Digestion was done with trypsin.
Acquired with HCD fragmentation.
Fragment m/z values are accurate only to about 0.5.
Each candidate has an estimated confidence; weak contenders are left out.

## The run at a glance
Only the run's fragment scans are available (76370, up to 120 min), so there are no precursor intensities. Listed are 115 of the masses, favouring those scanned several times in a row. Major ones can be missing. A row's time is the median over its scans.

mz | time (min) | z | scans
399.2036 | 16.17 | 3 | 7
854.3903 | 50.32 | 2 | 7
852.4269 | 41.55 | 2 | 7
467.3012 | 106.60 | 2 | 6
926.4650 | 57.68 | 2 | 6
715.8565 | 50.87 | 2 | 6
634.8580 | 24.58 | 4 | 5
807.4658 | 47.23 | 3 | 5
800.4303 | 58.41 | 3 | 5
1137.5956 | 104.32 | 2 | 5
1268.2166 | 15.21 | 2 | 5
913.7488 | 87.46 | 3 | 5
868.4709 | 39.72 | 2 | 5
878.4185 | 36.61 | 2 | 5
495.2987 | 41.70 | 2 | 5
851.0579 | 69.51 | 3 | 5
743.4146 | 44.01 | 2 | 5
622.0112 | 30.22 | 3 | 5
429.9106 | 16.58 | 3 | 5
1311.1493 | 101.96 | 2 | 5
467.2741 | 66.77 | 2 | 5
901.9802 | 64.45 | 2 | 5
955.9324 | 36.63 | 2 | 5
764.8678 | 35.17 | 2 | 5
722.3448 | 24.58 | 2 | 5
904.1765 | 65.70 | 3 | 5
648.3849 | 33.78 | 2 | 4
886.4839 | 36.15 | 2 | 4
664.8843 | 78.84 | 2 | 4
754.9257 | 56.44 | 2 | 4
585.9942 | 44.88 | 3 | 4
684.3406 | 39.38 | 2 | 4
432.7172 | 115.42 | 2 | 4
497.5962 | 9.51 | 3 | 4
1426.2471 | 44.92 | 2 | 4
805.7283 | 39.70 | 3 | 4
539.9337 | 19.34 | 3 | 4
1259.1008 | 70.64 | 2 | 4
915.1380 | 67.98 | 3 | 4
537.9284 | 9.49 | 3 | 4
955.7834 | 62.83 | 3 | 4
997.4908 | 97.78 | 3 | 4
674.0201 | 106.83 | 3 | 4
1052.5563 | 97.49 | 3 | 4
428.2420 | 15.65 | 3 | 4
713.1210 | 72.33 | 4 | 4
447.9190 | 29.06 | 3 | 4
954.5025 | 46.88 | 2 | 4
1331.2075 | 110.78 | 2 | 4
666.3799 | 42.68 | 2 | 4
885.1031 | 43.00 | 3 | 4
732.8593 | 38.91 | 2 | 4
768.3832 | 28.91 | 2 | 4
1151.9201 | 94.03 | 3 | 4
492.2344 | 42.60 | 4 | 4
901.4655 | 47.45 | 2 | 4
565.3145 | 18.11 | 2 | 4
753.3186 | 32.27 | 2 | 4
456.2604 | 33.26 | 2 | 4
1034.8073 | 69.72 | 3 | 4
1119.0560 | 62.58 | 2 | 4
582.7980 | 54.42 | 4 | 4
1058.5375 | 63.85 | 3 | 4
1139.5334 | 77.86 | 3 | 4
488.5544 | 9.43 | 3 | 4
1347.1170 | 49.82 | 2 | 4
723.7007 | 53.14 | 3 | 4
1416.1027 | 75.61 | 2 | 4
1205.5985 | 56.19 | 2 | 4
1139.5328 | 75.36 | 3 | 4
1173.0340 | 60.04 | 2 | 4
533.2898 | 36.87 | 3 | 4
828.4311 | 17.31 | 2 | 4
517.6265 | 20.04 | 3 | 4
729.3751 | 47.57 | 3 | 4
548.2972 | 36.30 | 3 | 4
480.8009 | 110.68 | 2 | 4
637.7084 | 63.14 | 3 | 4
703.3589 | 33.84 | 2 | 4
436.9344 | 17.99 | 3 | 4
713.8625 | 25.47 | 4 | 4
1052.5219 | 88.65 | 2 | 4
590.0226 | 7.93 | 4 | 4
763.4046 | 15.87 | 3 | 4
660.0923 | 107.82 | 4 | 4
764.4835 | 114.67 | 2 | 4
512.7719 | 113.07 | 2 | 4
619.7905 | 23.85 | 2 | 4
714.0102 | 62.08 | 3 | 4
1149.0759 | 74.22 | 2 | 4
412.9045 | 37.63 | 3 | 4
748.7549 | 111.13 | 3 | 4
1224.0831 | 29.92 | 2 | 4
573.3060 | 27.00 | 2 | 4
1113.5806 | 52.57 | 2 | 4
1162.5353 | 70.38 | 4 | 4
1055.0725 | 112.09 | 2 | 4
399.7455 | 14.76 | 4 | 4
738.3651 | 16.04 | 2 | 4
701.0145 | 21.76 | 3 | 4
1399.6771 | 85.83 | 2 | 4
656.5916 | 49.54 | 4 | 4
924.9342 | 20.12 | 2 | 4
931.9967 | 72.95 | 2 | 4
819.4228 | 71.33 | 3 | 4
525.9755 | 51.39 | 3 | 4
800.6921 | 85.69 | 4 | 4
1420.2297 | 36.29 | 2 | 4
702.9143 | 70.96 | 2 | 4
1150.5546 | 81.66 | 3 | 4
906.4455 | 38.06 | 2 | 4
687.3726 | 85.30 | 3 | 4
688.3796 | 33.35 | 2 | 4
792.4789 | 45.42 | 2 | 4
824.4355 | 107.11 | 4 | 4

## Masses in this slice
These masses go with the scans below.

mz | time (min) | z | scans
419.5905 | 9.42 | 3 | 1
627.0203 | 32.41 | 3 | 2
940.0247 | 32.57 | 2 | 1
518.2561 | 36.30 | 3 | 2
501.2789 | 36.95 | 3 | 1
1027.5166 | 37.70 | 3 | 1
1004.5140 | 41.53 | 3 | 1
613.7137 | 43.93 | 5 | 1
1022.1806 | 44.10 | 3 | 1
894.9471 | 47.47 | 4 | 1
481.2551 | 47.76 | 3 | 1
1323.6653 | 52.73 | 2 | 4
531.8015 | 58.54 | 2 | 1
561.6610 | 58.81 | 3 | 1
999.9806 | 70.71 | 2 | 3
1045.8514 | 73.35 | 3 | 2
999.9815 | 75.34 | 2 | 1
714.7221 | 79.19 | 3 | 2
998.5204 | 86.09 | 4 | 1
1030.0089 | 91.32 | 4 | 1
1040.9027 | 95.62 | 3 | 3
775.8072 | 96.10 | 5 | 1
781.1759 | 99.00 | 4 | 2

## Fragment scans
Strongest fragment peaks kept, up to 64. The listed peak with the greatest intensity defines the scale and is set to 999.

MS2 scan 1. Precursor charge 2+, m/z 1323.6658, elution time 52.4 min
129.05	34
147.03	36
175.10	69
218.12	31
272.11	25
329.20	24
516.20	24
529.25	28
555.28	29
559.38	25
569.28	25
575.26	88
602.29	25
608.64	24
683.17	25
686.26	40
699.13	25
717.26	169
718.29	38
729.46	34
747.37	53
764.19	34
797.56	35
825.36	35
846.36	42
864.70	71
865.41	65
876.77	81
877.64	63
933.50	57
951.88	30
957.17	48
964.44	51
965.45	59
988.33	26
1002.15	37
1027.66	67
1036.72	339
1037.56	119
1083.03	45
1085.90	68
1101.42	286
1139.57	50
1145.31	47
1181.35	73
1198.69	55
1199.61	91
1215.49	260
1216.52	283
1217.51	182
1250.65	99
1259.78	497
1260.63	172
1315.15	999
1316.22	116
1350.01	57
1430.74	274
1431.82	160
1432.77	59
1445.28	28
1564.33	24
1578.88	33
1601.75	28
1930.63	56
ID: ASEASRDRVEDATLVLSVGDEVEAK
Est. probability: 90%
Annotated peaks: 129.05 -> y1-18, 147.03 -> y1, 218.12 -> y2, 329.20 -> y3-18, 575.26 -> y5, 602.29 -> b6, 699.13 -> b7-18, 717.26 -> b7, 718.29 -> b7 M+1, 747.37 -> y7, 846.36 -> y8, 933.50 -> y9, 965.45 -> y18(2+), 1036.72 -> b20(2+), 1101.42 -> b10, 1199.61 -> b11-17, 1215.49 -> b23(2+), 1216.52 -> b11, 1217.51 -> b11 M+1, 1250.65 -> b24(2+), 1430.74 -> y14, 1431.82 -> y14 M+1

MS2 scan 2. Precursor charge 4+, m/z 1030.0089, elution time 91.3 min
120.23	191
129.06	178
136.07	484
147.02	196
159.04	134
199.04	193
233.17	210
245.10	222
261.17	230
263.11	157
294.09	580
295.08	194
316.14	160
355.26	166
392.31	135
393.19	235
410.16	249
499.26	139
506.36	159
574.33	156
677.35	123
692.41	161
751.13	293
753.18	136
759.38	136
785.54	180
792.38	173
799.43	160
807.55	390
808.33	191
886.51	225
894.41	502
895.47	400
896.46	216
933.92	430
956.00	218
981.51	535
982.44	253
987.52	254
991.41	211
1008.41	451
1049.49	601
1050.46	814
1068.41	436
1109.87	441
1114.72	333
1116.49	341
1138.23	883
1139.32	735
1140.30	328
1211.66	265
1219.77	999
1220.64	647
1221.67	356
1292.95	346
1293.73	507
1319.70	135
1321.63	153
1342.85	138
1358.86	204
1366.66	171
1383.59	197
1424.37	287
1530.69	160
ID: FIIENRLTKPEQLTGFNSEGYFFDEASSSN[+0.9840]GELVFK picked at isotope +2
Est. probability: 90%
Annotated peaks: 129.06 -> y1-18, 136.07 -> immonium Y, 147.02 -> y1, 233.17 -> a2, 261.17 -> b2, 294.09 -> y2, 393.19 -> y3, 506.36 -> y4, 692.41 -> y6, 759.38 -> b20(3+), 792.38 -> b13(2+), 807.55 -> y7, 886.51 -> b7, 894.41 -> y8, 981.51 -> y9, 982.44 -> y9 M+1, 987.52 -> b8, 1068.41 -> y10, 1109.87 -> b19(2+), 1114.72 -> y20(2+), 1138.23 -> b20(2+), 1219.77 -> b21(2+), 1292.95 -> b22(2+), 1366.66 -> b23(2+), 1383.59 -> y13, 1424.37 -> b24(2+), 1530.69 -> y14

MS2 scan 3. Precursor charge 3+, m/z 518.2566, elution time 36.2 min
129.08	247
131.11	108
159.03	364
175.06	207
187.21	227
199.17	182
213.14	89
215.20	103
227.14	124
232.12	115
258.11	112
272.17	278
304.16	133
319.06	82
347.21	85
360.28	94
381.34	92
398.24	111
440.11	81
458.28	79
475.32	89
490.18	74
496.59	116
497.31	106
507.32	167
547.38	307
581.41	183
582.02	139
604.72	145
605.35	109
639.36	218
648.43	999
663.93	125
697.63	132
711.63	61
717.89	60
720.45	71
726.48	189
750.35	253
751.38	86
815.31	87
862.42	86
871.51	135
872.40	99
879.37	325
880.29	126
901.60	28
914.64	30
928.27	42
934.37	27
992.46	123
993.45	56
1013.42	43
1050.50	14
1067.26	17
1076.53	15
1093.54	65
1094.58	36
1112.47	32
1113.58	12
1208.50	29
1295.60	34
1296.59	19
ID: TGVSN[+0.9840]TLENEFKGR
Est. probability: 95%
Annotated peaks: 131.11 -> a2, 159.03 -> b2, 175.06 -> y1, 232.12 -> y2, 258.11 -> b3, 360.28 -> y3, 440.11 -> y7(2+), 490.18 -> y4-17, 496.59 -> y8(2+), 507.32 -> y4, 547.38 -> y9(2+), 604.72 -> y10(2+), 639.36 -> y11-18(2+), 648.43 -> y11(2+), 697.63 -> y12(2+), 726.48 -> y13(2+), 750.35 -> y6, 751.38 -> y6 M+1, 879.37 -> y7, 880.29 -> y7 M+1, 992.46 -> y8, 993.45 -> y8 M+1, 1093.54 -> y9, 1094.58 -> y9 M+1, 1208.50 -> y10, 1295.60 -> y11, 1296.59 -> y11 M+1

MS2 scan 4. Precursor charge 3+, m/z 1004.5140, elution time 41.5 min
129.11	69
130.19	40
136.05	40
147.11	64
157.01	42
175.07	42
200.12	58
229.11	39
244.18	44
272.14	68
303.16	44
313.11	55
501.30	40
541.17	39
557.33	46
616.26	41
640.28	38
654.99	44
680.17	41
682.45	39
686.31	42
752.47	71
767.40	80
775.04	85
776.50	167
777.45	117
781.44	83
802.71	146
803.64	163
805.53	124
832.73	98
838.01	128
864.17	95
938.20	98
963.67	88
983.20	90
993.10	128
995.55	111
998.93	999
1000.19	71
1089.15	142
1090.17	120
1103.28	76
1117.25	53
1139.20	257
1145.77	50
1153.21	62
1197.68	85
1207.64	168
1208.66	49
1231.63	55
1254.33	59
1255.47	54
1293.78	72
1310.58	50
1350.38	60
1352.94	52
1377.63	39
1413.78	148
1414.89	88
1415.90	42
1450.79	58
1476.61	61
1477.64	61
ID: QAILGDHPSSFRHDGYGSHGPLLPLPSR
Est. probability: 90%
Annotated peaks: 136.05 -> immonium Y, 175.07 -> y1, 200.12 -> b2, 244.18 -> y2-18, 313.11 -> b3, 682.45 -> y6, 781.44 -> b14(2+), 805.53 -> y22(3+), 838.01 -> y23-18(3+), 938.20 -> y26(3+), 963.67 -> b18(2+), 998.93 -> parent-18(3+), 1139.20 -> y21(2+), 1207.64 -> y22(2+), 1293.78 -> y24(2+), 1350.38 -> y25(2+), 1450.79 -> y14

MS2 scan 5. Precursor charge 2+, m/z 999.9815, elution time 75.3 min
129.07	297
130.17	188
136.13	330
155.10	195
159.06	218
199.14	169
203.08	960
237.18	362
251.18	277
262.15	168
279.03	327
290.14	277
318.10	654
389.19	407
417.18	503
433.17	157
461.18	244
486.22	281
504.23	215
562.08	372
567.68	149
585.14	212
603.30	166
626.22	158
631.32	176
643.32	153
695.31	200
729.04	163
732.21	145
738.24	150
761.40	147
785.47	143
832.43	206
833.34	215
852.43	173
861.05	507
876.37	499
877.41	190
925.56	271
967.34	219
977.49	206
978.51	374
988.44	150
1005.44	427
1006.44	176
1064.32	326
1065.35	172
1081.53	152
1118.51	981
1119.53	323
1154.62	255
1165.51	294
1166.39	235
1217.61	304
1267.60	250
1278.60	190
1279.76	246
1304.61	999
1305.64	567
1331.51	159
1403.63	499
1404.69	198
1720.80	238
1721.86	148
ID: MM[+15.9949]PGYVSVLESNLTAQDK
Est. probability: 80%
Competing matches: M[+15.9949]MPGYVSVLESNLTAQDK (confidence 15%)
Annotated peaks, assuming the first: 129.07 -> y1-18, 136.13 -> immonium Y, 251.18 -> a2, 262.15 -> y2, 279.03 -> b2, 433.17 -> b4, 461.18 -> y4, 562.08 -> y5, 695.31 -> b6, 861.05 -> y16(2+), 876.37 -> y8, 877.41 -> y8 M+1, 925.56 -> y17-18(2+), 988.44 -> y9-17, 1005.44 -> y9, 1006.44 -> y9 M+1, 1118.51 -> y10, 1119.53 -> y10 M+1, 1217.61 -> y11, 1304.61 -> y12, 1305.64 -> y12 M+1, 1403.63 -> y13, 1404.69 -> y13 M+1, 1720.80 -> y16, 1721.86 -> y16 M+1

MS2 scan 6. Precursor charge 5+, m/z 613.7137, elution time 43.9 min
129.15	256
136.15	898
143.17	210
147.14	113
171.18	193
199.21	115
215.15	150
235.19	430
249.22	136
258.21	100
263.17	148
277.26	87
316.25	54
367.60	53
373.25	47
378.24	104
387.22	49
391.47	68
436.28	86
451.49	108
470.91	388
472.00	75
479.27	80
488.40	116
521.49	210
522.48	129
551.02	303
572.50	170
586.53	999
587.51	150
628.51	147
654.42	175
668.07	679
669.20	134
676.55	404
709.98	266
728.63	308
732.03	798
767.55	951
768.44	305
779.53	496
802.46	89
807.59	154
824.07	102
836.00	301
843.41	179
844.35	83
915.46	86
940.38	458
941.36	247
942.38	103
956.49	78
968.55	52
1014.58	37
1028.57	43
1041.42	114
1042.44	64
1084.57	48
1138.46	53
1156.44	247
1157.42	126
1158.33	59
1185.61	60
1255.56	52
ID: HRIVGIHTEGAYQAIYVDTPGLHMEEK
Est. probability: 99%
Annotated peaks: 129.15 -> y1-18, 136.15 -> immonium Y, 147.14 -> y1, 258.21 -> y2-18, 277.26 -> b2-17, 387.22 -> y3-18, 470.91 -> y8(2+), 488.40 -> b13(3+) or b4-18, 521.49 -> y9(2+), 551.02 -> b10(2+), 586.53 -> b11(2+), 628.51 -> y11(2+), 668.07 -> b12(2+), 676.55 -> b6, 709.98 -> y12(2+), 732.03 -> b13(2+), 767.55 -> b14(2+), 824.07 -> b15(2+), 843.41 -> y7, 844.35 -> y7 M+1, 940.38 -> y8, 941.36 -> y8 M+1, 1041.42 -> y9, 1042.44 -> y9 M+1, 1138.46 -> y10-18, 1156.44 -> y10, 1157.42 -> y10 M+1, 1255.56 -> y11

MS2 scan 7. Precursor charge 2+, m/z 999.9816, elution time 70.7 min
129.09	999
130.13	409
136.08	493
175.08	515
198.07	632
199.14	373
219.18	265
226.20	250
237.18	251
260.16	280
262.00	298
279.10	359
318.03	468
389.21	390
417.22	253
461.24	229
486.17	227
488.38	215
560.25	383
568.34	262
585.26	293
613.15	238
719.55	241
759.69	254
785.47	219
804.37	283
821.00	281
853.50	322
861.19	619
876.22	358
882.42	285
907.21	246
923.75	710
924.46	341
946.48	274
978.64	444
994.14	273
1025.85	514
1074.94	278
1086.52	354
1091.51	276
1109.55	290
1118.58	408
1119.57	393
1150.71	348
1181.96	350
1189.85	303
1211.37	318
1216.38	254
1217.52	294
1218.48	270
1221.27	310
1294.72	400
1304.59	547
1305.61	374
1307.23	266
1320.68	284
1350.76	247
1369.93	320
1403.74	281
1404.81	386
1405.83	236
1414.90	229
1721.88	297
ID: MM[+15.9949]PGYVSVLESNLTAQDK
Est. probability: 75%
Competing matches: M[+15.9949]MPGYVSVLESNLTAQDK (confidence 25%)
Annotated peaks, assuming the first: 129.09 -> y1-18, 136.08 -> immonium Y, 262.00 -> y2, 279.10 -> b2, 461.24 -> y4, 560.25 -> y10(2+), 568.34 -> a5, 861.19 -> y16(2+), 876.22 -> y8, 1118.58 -> y10, 1217.52 -> y11, 1218.48 -> y11 M+1, 1304.59 -> y12, 1305.61 -> y12 M+1, 1403.74 -> y13

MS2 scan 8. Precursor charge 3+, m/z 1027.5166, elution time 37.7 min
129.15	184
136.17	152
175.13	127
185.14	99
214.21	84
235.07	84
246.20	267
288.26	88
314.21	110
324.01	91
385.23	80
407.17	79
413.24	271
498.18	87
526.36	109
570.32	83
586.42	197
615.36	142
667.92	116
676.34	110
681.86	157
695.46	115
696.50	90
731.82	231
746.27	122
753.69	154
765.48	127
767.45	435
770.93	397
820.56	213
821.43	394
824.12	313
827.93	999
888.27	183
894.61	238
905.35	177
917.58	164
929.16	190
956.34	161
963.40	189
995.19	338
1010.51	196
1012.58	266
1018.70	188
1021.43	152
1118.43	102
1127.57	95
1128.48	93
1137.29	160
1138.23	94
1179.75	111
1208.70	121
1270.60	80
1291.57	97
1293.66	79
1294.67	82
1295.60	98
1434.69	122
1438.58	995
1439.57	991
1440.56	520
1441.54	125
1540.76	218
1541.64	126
Compared with scan 6, the neutral mass is about 16.00 Da heavier. Recurring here: scan 6's b6, b11(2+), b12(2+), b13(2+), b14(2+) and b15(2+). Moved by the same mass: that scan's y8 to 956.34.
ID: HRIVGIHTEGAYQAIYVDTPGLHM[+15.9949]EEK
Est. probability: 90%
Annotated peaks: 129.15 -> y1-18, 136.17 -> immonium Y, 407.17 -> b3, 586.42 -> b11(2+), 667.92 -> b12(2+), 676.34 -> b6, 731.82 -> b13(2+), 765.48 -> y13-18(2+), 767.45 -> b14(2+), 824.12 -> b15(2+), 905.35 -> b16(2+), 956.34 -> y8, 1010.51 -> y18-18(2+), 1012.58 -> b18(2+), 1434.69 -> y12

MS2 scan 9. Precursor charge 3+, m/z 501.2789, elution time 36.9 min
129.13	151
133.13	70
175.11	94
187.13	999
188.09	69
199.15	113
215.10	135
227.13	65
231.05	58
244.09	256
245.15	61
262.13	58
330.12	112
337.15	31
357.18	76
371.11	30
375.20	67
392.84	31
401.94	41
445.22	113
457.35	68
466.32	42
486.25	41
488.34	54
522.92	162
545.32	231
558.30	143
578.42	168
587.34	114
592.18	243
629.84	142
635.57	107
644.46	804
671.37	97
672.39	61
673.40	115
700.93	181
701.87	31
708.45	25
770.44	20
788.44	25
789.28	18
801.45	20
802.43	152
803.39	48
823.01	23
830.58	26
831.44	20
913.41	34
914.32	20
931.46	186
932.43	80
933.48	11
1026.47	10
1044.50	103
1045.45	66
ID: TLDQLEEKGLISR
Est. probability: 99%
Annotated peaks: 175.11 -> y1, 187.13 -> a2, 215.10 -> b2, 244.09 -> y2-18, 262.13 -> y2, 330.12 -> b3, 337.15 -> y6(2+), 357.18 -> y3-18, 375.20 -> y3, 392.84 -> y7-18(2+), 401.94 -> y7(2+), 457.35 -> y8-18(2+), 466.32 -> y8(2+), 488.34 -> y4, 522.92 -> y9(2+), 545.32 -> y5, 644.46 -> y11(2+), 673.40 -> y6, 700.93 -> y12(2+), 802.43 -> y7, 803.39 -> y7 M+1, 931.46 -> y8, 932.43 -> y8 M+1, 1044.50 -> y9, 1045.45 -> y9 M+1

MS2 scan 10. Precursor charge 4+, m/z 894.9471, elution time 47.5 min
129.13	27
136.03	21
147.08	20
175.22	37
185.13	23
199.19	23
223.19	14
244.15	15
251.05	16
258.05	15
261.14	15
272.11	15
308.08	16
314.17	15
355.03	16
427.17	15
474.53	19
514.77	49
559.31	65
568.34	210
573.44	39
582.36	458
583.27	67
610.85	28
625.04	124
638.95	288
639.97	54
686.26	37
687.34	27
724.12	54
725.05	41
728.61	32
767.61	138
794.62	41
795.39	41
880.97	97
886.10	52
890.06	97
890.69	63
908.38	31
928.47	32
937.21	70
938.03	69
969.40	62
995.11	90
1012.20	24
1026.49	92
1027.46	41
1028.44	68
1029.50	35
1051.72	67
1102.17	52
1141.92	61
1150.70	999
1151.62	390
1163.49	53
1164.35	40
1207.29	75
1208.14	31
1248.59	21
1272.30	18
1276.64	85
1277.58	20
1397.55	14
ID: unassigned

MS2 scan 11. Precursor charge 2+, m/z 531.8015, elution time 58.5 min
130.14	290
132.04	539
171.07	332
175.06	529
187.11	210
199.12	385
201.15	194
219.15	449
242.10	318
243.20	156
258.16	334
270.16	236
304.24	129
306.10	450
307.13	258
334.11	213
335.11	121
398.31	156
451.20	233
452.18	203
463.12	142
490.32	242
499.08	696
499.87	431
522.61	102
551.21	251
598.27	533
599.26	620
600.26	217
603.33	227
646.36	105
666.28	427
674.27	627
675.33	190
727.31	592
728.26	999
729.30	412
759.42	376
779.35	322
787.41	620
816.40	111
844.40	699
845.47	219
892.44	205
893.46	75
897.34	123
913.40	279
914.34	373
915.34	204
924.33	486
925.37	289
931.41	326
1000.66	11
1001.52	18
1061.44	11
ID: IRFGEALGSL
Est. probability: 95%
Annotated peaks: 132.04 -> y1, 201.15 -> y2-18, 219.15 -> y2, 242.10 -> a2, 270.16 -> b2, 522.61 -> parent-18(2+), 603.33 -> b5, 646.36 -> y7, 674.27 -> b6, 675.33 -> b6 M+1, 787.41 -> b7, 816.40 -> a8, 844.40 -> b8, 845.47 -> b8 M+1, 913.40 -> b9-18, 931.41 -> b9

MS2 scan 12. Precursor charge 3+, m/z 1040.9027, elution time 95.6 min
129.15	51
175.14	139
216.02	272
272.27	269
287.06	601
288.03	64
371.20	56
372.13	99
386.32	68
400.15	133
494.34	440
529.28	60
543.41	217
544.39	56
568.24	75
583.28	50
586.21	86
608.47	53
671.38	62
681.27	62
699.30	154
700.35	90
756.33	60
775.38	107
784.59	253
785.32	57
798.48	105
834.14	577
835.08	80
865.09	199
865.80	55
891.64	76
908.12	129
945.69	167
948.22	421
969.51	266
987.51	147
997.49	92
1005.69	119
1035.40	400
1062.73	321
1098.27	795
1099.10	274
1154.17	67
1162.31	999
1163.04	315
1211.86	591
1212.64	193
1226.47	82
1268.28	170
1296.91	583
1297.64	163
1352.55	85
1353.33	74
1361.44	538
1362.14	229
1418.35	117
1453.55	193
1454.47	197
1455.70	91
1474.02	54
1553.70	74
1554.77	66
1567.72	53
ID: SQAIEGLVKANDIDVPAALIDSEIDVLRR
Est. probability: 99%
Annotated peaks: 175.14 -> y1, 216.02 -> b2, 272.27 -> y4(2+), 287.06 -> b3, 372.13 -> a4, 386.32 -> y6(2+), 400.15 -> b4, 494.34 -> y8(2+), 529.28 -> b5, 543.41 -> y4, 544.39 -> y4 M+1, 568.24 -> b6-18, 586.21 -> b6, 608.47 -> y10(2+), 671.38 -> a7, 681.27 -> b7-18, 699.30 -> b7, 700.35 -> b7 M+1, 775.38 -> y21(3+) or y14-18(2+), 784.59 -> y14(2+), 798.48 -> b8, 834.14 -> y15(2+), 865.09 -> y24(3+), 891.64 -> y16(2+), 908.12 -> y25(3+), 945.69 -> y26(3+), 948.22 -> y17(2+), 987.51 -> y8, 997.49 -> b10, 1005.69 -> y18(2+), 1062.73 -> y19(2+), 1098.27 -> y20(2+), 1162.31 -> y21(2+), 1211.86 -> y22(2+), 1226.47 -> b12, 1268.28 -> y23(2+), 1296.91 -> y24(2+), 1361.44 -> y25(2+), 1453.55 -> y27(2+), 1454.47 -> b14, 1474.02 -> b28(2+), 1553.70 -> b15, 1554.77 -> b15 M+1, 1567.72 -> y14

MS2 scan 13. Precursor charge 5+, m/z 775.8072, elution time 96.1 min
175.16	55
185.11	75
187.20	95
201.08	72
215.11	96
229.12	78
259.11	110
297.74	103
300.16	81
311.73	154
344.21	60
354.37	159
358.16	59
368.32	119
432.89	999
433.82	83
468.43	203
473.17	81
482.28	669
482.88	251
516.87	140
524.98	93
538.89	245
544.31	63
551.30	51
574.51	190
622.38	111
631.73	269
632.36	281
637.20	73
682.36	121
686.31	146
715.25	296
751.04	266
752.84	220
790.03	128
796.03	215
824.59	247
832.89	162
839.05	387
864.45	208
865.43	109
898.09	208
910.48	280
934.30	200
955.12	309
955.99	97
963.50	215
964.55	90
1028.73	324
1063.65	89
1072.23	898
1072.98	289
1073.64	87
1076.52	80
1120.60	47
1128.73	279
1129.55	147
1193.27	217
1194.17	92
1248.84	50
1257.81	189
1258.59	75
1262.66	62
ID: SGLRHAIEVLADVEEISFNFFHSEDVVRHPVVAR
Est. probability: 99%
Annotated peaks: 175.16 -> y1, 229.12 -> y2-17, 311.73 -> b6(2+), 368.32 -> b7(2+), 432.89 -> b8(2+), 482.28 -> b9(2+), 516.87 -> y9(2+), 538.89 -> b10(2+), 551.30 -> b5, 574.51 -> b11(2+) or y10(2+), 622.38 -> b6, 682.36 -> y12(2+), 686.31 -> y17(3+), 715.25 -> y18(3+), 751.04 -> y13(2+), 752.84 -> y19(3+), 796.03 -> y20(3+), 824.59 -> y14(2+), 839.05 -> y21(3+), 864.45 -> b8, 865.43 -> b8 M+1, 898.09 -> y15(2+), 955.12 -> y16(2+), 963.50 -> b9, 964.55 -> b9 M+1, 1028.73 -> y17(2+), 1072.23 -> y18(2+), 1076.52 -> b10, 1128.73 -> y19(2+), 1193.27 -> y20(2+), 1248.84 -> y21-18(2+), 1257.81 -> y21(2+), 1262.66 -> b12

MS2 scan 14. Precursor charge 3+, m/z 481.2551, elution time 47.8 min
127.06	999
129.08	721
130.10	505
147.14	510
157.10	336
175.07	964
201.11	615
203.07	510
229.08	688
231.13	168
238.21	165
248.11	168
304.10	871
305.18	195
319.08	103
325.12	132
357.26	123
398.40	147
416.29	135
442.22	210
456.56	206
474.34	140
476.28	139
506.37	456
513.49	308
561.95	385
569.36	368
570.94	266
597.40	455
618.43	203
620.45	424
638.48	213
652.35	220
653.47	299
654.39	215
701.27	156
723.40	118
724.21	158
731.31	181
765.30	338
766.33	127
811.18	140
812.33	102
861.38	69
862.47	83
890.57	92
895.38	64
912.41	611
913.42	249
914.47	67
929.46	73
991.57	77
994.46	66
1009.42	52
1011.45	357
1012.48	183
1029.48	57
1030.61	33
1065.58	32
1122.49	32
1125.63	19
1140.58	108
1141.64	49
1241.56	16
ID: AMVEVFLERGYK
Est. probability: 99%
Annotated peaks: 129.08 -> y1-18, 147.14 -> y1, 175.07 -> a2, 203.07 -> b2, 456.56 -> y7(2+), 506.37 -> y8(2+), 570.94 -> y9(2+), 620.45 -> y10(2+), 652.35 -> y5, 765.30 -> y6, 766.33 -> y6 M+1, 895.38 -> y7-17, 912.41 -> y7, 913.42 -> y7 M+1, 994.46 -> y8-17, 1011.45 -> y8, 1012.48 -> y8 M+1, 1122.49 -> y9-18, 1140.58 -> y9, 1141.64 -> y9 M+1

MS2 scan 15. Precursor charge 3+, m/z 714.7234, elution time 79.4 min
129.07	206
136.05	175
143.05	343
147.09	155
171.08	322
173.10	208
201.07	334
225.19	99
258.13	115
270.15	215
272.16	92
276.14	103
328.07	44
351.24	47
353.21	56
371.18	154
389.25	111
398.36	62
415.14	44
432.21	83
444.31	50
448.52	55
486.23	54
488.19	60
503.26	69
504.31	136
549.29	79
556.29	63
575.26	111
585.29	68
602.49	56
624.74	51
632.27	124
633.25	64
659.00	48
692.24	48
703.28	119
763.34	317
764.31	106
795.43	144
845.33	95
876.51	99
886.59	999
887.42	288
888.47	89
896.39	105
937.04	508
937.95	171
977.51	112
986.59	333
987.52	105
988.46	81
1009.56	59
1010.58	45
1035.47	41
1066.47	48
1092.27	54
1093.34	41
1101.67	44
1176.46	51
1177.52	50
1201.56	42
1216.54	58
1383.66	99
ID: GLVTPVLRDVDTLGMADIEK
Est. probability: 98%
Annotated peaks: 129.07 -> y1-18, 143.05 -> a2, 147.09 -> y1, 171.08 -> b2, 258.13 -> y2-18, 270.15 -> b3, 276.14 -> y2, 353.21 -> b4-18, 371.18 -> b4, 389.25 -> y3, 486.23 -> y4-18, 504.31 -> y4, 549.29 -> b6-18, 575.26 -> y5, 763.34 -> y7, 764.31 -> y7 M+1, 876.51 -> y8, 886.59 -> y16(2+), 937.04 -> y17(2+), 977.51 -> y9, 986.59 -> y18(2+)

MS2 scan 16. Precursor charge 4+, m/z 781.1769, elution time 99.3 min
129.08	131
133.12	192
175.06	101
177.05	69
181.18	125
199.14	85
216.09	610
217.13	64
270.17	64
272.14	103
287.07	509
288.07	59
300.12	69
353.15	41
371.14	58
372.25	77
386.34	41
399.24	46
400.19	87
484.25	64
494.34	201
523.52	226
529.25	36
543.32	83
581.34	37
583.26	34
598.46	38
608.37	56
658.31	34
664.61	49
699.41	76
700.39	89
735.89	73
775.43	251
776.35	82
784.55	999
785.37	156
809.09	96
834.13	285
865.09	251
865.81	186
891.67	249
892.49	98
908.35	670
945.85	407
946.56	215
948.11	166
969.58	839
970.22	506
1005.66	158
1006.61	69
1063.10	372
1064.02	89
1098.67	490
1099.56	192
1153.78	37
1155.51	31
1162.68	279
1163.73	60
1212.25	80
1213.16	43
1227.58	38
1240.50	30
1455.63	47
Compared with scan 12, the neutral mass is about 0.99 Da heavier. Shared peaks include that scan's y17(2+), y18(2+), y19(2+), y20(2+), y21(2+), y22(2+), y25(3+) and y26(3+).
ID: SQAIEGLVKAN[+0.9840]DIDVPAALIDSEIDVLRR
Est. probability: 98%
Annotated peaks: 175.06 -> y1, 199.14 -> b2-17, 216.09 -> b2, 270.17 -> b3-17, 272.14 -> y4(2+), 287.07 -> b3, 372.25 -> a4, 386.34 -> y6(2+), 400.19 -> b4, 494.34 -> y8(2+), 523.52 -> y14(3+), 529.25 -> b5, 543.32 -> y4, 608.37 -> y10(2+), 658.31 -> y5, 699.41 -> b7, 700.39 -> y12(2+), 735.89 -> y13(2+), 775.43 -> y14-18(2+) or y21(3+), 784.55 -> y14(2+), 834.13 -> y15(2+), 891.67 -> y16(2+), 908.35 -> y25(3+), 945.85 -> y26(3+), 948.11 -> y17(2+), 1005.66 -> y18(2+), 1063.10 -> y19(2+), 1098.67 -> y20(2+), 1153.78 -> y21-18(2+), 1162.68 -> y21(2+), 1212.25 -> y22(2+), 1227.58 -> b12, 1455.63 -> b14

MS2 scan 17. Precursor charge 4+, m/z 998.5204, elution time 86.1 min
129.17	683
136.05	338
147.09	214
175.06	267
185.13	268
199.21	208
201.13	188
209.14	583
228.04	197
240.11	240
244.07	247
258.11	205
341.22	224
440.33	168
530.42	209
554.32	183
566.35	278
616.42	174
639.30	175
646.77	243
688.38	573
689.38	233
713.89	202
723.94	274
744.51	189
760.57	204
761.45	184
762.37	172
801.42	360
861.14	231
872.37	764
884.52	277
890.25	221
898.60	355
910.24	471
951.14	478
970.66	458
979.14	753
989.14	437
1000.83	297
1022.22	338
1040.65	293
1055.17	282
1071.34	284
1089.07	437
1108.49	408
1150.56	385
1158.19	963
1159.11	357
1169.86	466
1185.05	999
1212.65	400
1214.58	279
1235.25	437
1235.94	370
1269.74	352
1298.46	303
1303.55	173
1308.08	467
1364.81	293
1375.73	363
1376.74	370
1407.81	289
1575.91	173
ID: KEIIQDVTLHDLDVAN[+0.9840]ARPQGGQDILSMMGQLMKPK
Est. probability: 40%
Competing matches: KEIIQDVTLHDLDVANARPQ[+0.9840]GGQDILSMMGQLMKPK (confidence 15%); KEIIQDVTLHDLDVANARPQGGQDILSMMGQLMKPK picked at isotope +1 (confidence 10%); KEIIQDVTLHDLDVANARPQGGQ[+0.9840]DILSMMGQLMKPK (confidence 10%); other (confidence 25%)
Annotated peaks, assuming the first: 129.17 -> y1-18, 147.09 -> y1, 240.11 -> b2-18, 244.07 -> y2, 258.11 -> b2, 616.42 -> y5, 646.77 -> b11(2+), 744.51 -> y6, 801.42 -> y7, 910.24 -> b25(3+), 1022.22 -> y28(3+), 1040.65 -> b9, 1089.07 -> y30(3+), 1150.56 -> y10, 1158.19 -> b21(2+), 1169.86 -> y32(3+), 1235.94 -> y23(2+), 1308.08 -> b24(2+), 1364.81 -> b25(2+), 1376.74 -> y12, 1407.81 -> y26(2+)

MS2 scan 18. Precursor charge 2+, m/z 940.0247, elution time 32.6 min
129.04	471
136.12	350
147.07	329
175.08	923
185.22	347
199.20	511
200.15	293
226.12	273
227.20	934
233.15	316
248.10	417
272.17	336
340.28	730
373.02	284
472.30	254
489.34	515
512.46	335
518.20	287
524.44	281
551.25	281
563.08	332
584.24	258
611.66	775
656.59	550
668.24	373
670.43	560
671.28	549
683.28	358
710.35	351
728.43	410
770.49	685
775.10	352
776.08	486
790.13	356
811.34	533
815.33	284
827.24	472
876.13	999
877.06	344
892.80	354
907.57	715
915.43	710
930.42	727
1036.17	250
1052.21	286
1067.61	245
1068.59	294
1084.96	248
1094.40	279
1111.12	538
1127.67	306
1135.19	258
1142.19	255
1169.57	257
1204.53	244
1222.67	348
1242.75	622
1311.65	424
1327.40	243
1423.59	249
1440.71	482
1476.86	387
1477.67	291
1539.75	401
ID: LLIVEDEKKTGEYLTK
Est. probability: 75%
Competing matches: ILIVEDEKKTGEYLTK (confidence 25%)
Annotated peaks, assuming the first: 129.04 -> y1-18, 136.12 -> immonium Y, 147.07 -> y1, 199.20 -> a2, 227.20 -> b2, 248.10 -> y2, 340.28 -> b3, 524.44 -> y4, 656.59 -> y11(2+), 683.28 -> b6, 710.35 -> y6, 770.49 -> y13(2+), 811.34 -> y7, 827.24 -> y14(2+), 1067.61 -> y9, 1068.59 -> b9, 1169.57 -> b10, 1311.65 -> y11, 1423.59 -> y12-17, 1440.71 -> y12, 1539.75 -> y13

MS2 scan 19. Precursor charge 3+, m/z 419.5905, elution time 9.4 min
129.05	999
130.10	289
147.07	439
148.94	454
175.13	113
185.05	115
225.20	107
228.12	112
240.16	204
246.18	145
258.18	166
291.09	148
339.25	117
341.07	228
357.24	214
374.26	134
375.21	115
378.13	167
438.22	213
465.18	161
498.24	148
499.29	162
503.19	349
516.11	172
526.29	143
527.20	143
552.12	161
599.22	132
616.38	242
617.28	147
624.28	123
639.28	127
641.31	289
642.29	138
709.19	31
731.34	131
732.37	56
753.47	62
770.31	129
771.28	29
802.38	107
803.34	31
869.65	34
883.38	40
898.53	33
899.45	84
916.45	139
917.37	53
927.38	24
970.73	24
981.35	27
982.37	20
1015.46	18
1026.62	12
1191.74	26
ID: KLVNADIEKVK
Est. probability: 85%
Competing matches: KLVNADLEKVK (confidence 10%)
Annotated peaks, assuming the first: 129.05 -> y1-18, 147.07 -> y1, 225.20 -> b2-17, 228.12 -> y2-18 or b4(2+), 246.18 -> y2, 339.25 -> y9(3+), 341.07 -> b3, 357.24 -> y3-17 or y6-18(2+), 374.26 -> y3, 378.13 -> b7(2+), 438.22 -> b4-17, 499.29 -> y9-18(2+), 503.19 -> y4, 526.29 -> b5, 616.38 -> y5, 624.28 -> b6-17, 641.31 -> b6, 642.29 -> b6 M+1, 731.34 -> y6, 732.37 -> y6 M+1, 802.38 -> y7, 803.34 -> y7 M+1, 883.38 -> b8, 898.53 -> y8-18, 899.45 -> y8-17, 916.45 -> y8, 917.37 -> y8 M+1, 1015.46 -> y9

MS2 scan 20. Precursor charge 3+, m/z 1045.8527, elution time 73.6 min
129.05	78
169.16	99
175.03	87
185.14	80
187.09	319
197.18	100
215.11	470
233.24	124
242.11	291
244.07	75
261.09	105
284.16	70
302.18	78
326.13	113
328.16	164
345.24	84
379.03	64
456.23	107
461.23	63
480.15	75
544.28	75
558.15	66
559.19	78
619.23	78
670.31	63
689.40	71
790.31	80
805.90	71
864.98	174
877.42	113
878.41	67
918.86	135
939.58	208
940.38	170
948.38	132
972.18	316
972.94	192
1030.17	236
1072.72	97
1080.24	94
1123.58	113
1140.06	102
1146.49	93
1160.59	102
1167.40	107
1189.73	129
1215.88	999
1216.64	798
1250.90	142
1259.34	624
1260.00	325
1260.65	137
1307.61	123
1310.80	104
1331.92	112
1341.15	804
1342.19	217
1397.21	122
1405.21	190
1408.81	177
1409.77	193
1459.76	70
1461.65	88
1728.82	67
ID: TLLQYSPSSTN[+0.9840]SQPWHFIVASTEEGKAR
Est. probability: 50%
Competing matches: TLLQYSPSSTNSQ[+0.9840]PWHFIVASTEEGKAR (confidence 10%); other (confidence 40%)
Annotated peaks, assuming the first: 175.03 -> y1, 187.09 -> a2, 197.18 -> b2-18, 215.11 -> b2, 328.16 -> b3, 345.24 -> y6(2+), 456.23 -> b4, 544.28 -> y14(3+), 619.23 -> b5, 790.31 -> y7, 877.42 -> y8, 878.41 -> y8 M+1, 948.38 -> y9, 972.18 -> y17(2+), 1080.24 -> y19(2+), 1123.58 -> y20(2+), 1160.59 -> y11, 1167.40 -> y21(2+), 1215.88 -> y22(2+), 1259.34 -> y23(2+), 1307.61 -> y12, 1408.81 -> b13, 1409.77 -> b13 M+1, 1461.65 -> y26(2+)

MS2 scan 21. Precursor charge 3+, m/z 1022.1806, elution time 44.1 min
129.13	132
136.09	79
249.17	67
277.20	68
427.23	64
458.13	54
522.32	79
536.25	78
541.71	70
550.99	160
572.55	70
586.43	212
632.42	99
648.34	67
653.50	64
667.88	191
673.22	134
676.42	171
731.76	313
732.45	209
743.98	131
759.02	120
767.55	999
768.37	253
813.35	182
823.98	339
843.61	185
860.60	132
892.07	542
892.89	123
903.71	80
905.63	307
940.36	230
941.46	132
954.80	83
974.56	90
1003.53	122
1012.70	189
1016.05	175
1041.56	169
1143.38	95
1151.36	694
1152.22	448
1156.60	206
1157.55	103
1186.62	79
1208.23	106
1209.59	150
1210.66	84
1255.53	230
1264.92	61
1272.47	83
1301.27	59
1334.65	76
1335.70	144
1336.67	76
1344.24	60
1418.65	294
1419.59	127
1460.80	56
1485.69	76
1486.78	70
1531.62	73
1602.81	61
The same neutral mass as scan 6, at another charge and at about the same time. Recurring here: that scan's b13(2+), b14(2+), b15(2+), y7, y8, y9, y10 and y11.
ID: HRIVGIHTEGAYQAIYVDTPGLHMEEK
Est. probability: 99%
Annotated peaks: 129.13 -> y1-18, 136.09 -> immonium Y, 277.20 -> b2-17, 522.32 -> b9(2+), 536.25 -> y4, 550.99 -> b10(2+), 586.43 -> b11(2+), 648.34 -> a6, 667.88 -> b12(2+), 673.22 -> y5, 676.42 -> b6, 731.76 -> b13(2+), 767.55 -> b14(2+), 813.35 -> b7, 823.98 -> b15(2+), 843.61 -> y7, 905.63 -> b16(2+), 940.36 -> y8, 941.46 -> y8 M+1, 954.80 -> b17(2+), 1003.53 -> b18-18(2+), 1012.70 -> b18(2+), 1041.56 -> y9, 1156.60 -> y10, 1157.55 -> y10 M+1, 1255.53 -> y11, 1334.65 -> b12, 1418.65 -> y12, 1419.59 -> y12 M+1, 1531.62 -> y13, 1602.81 -> y14

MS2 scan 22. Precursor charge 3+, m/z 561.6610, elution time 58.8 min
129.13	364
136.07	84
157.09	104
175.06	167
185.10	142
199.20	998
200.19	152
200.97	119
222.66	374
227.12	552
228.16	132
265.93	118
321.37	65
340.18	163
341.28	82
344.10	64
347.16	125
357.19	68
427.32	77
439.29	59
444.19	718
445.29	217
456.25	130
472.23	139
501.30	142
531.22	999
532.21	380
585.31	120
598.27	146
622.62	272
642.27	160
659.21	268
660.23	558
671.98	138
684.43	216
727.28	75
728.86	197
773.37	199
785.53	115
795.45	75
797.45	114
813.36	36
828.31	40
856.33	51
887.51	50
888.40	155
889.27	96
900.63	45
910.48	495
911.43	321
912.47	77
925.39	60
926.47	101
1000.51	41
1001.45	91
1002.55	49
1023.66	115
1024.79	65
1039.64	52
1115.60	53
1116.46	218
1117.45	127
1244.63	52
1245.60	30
ID: LLLVKDIDIQ[+0.9840]SPTAR
Est. probability: 90%
Competing matches: LLIVKDIDIQ[+0.9840]SPTAR (confidence 10%)
Annotated peaks, assuming the first: 157.09 -> y1-18, 175.06 -> y1, 199.20 -> a2, 222.66 -> y4(2+), 227.12 -> b2, 340.18 -> b3, 347.16 -> y3, 439.29 -> b4, 444.19 -> y4, 445.29 -> y4 M+1, 456.25 -> b8(2+), 501.30 -> y9(2+), 531.22 -> y5, 532.21 -> y5 M+1, 622.62 -> y11(2+), 642.27 -> y6-18, 660.23 -> y6, 728.86 -> y13(2+), 773.37 -> y7, 785.53 -> y14(2+), 795.45 -> b7, 888.40 -> y8, 889.27 -> y8 M+1, 910.48 -> b8, 911.43 -> b8 M+1, 1001.45 -> y9, 1002.55 -> y9 M+1, 1023.66 -> b9, 1024.79 -> b9 M+1, 1116.46 -> y10, 1117.45 -> y10 M+1, 1244.63 -> y11, 1245.60 -> y11 M+1

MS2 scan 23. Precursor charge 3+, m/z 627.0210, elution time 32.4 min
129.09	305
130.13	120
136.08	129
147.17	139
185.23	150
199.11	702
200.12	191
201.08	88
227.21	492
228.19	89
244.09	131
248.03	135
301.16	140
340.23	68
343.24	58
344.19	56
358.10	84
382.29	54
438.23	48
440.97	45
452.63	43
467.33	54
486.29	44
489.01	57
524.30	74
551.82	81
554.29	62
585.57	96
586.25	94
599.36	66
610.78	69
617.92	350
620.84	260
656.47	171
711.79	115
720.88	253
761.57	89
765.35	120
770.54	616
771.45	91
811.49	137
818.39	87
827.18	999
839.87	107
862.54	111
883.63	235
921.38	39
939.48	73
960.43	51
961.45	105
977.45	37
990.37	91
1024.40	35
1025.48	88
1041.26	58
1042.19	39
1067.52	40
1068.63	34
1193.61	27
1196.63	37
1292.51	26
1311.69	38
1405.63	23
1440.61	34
ID: LLIVEDEKKTGEYLTK
Est. probability: 75%
Competing matches: ILIVEDEKKTGEYLTK (confidence 25%)
Annotated peaks, assuming the first: 129.09 -> y1-18, 136.08 -> immonium Y, 147.17 -> y1, 199.11 -> a2, 227.21 -> b2, 248.03 -> y2, 340.23 -> b3, 343.24 -> y3-18, 438.23 -> y11(3+), 524.30 -> y4, 551.82 -> y14(3+), 585.57 -> b10(2+), 656.47 -> y11(2+), 720.88 -> y12(2+), 761.57 -> y13-18(2+), 770.54 -> y13(2+), 811.49 -> y7, 827.18 -> y14(2+), 883.63 -> y15(2+), 939.48 -> y8, 1067.52 -> y9, 1196.63 -> y10, 1311.69 -> y11, 1440.61 -> y12

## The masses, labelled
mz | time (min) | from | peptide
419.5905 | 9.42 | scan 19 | KLVNADIEKVK
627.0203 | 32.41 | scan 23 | LLIVEDEKKTGEYLTK (I or L uncertain)
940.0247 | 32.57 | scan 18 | LLIVEDEKKTGEYLTK (I or L uncertain)
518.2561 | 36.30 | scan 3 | TGVSN[+0.9840]TLENEFKGR
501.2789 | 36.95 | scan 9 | TLDQLEEKGLISR
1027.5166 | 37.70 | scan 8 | HRIVGIHTEGAYQAIYVDTPGLHM[+15.9949]EEK
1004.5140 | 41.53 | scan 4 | QAILGDHPSSFRHDGYGSHGPLLPLPSR
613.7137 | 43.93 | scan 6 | HRIVGIHTEGAYQAIYVDTPGLHMEEK
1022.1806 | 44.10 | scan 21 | HRIVGIHTEGAYQAIYVDTPGLHMEEK
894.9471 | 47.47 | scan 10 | not assigned
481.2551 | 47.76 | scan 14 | AMVEVFLERGYK
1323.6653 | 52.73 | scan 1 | ASEASRDRVEDATLVLSVGDEVEAK
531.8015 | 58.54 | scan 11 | IRFGEALGSL
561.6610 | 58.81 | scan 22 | LLLVKDIDIQ[+0.9840]SPTAR
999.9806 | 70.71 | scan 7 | MM[+15.9949]PGYVSVLESNLTAQDK (site uncertain)
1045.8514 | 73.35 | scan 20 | TLLQYSPSSTN[+0.9840]SQPWHFIVASTEEGKAR (uncertain)
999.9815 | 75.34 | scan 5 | MM[+15.9949]PGYVSVLESNLTAQDK (site uncertain)
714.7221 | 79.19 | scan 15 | GLVTPVLRDVDTLGMADIEK
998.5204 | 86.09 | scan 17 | KEIIQDVTLHDLDVAN[+0.9840]ARPQGGQDILSMMGQLMKPK (only a guess)
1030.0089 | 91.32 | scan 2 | FIIENRLTKPEQLTGFNSEGYFFDEASSSN[+0.9840]GELVFK picked at isotope +2
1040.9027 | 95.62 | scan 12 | SQAIEGLVKANDIDVPAALIDSEIDVLRR
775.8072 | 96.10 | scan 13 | SGLRHAIEVLADVEEISFNFFHSEDVVRHPVVAR
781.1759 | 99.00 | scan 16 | SQAIEGLVKAN[+0.9840]DIDVPAALIDSEIDVLRR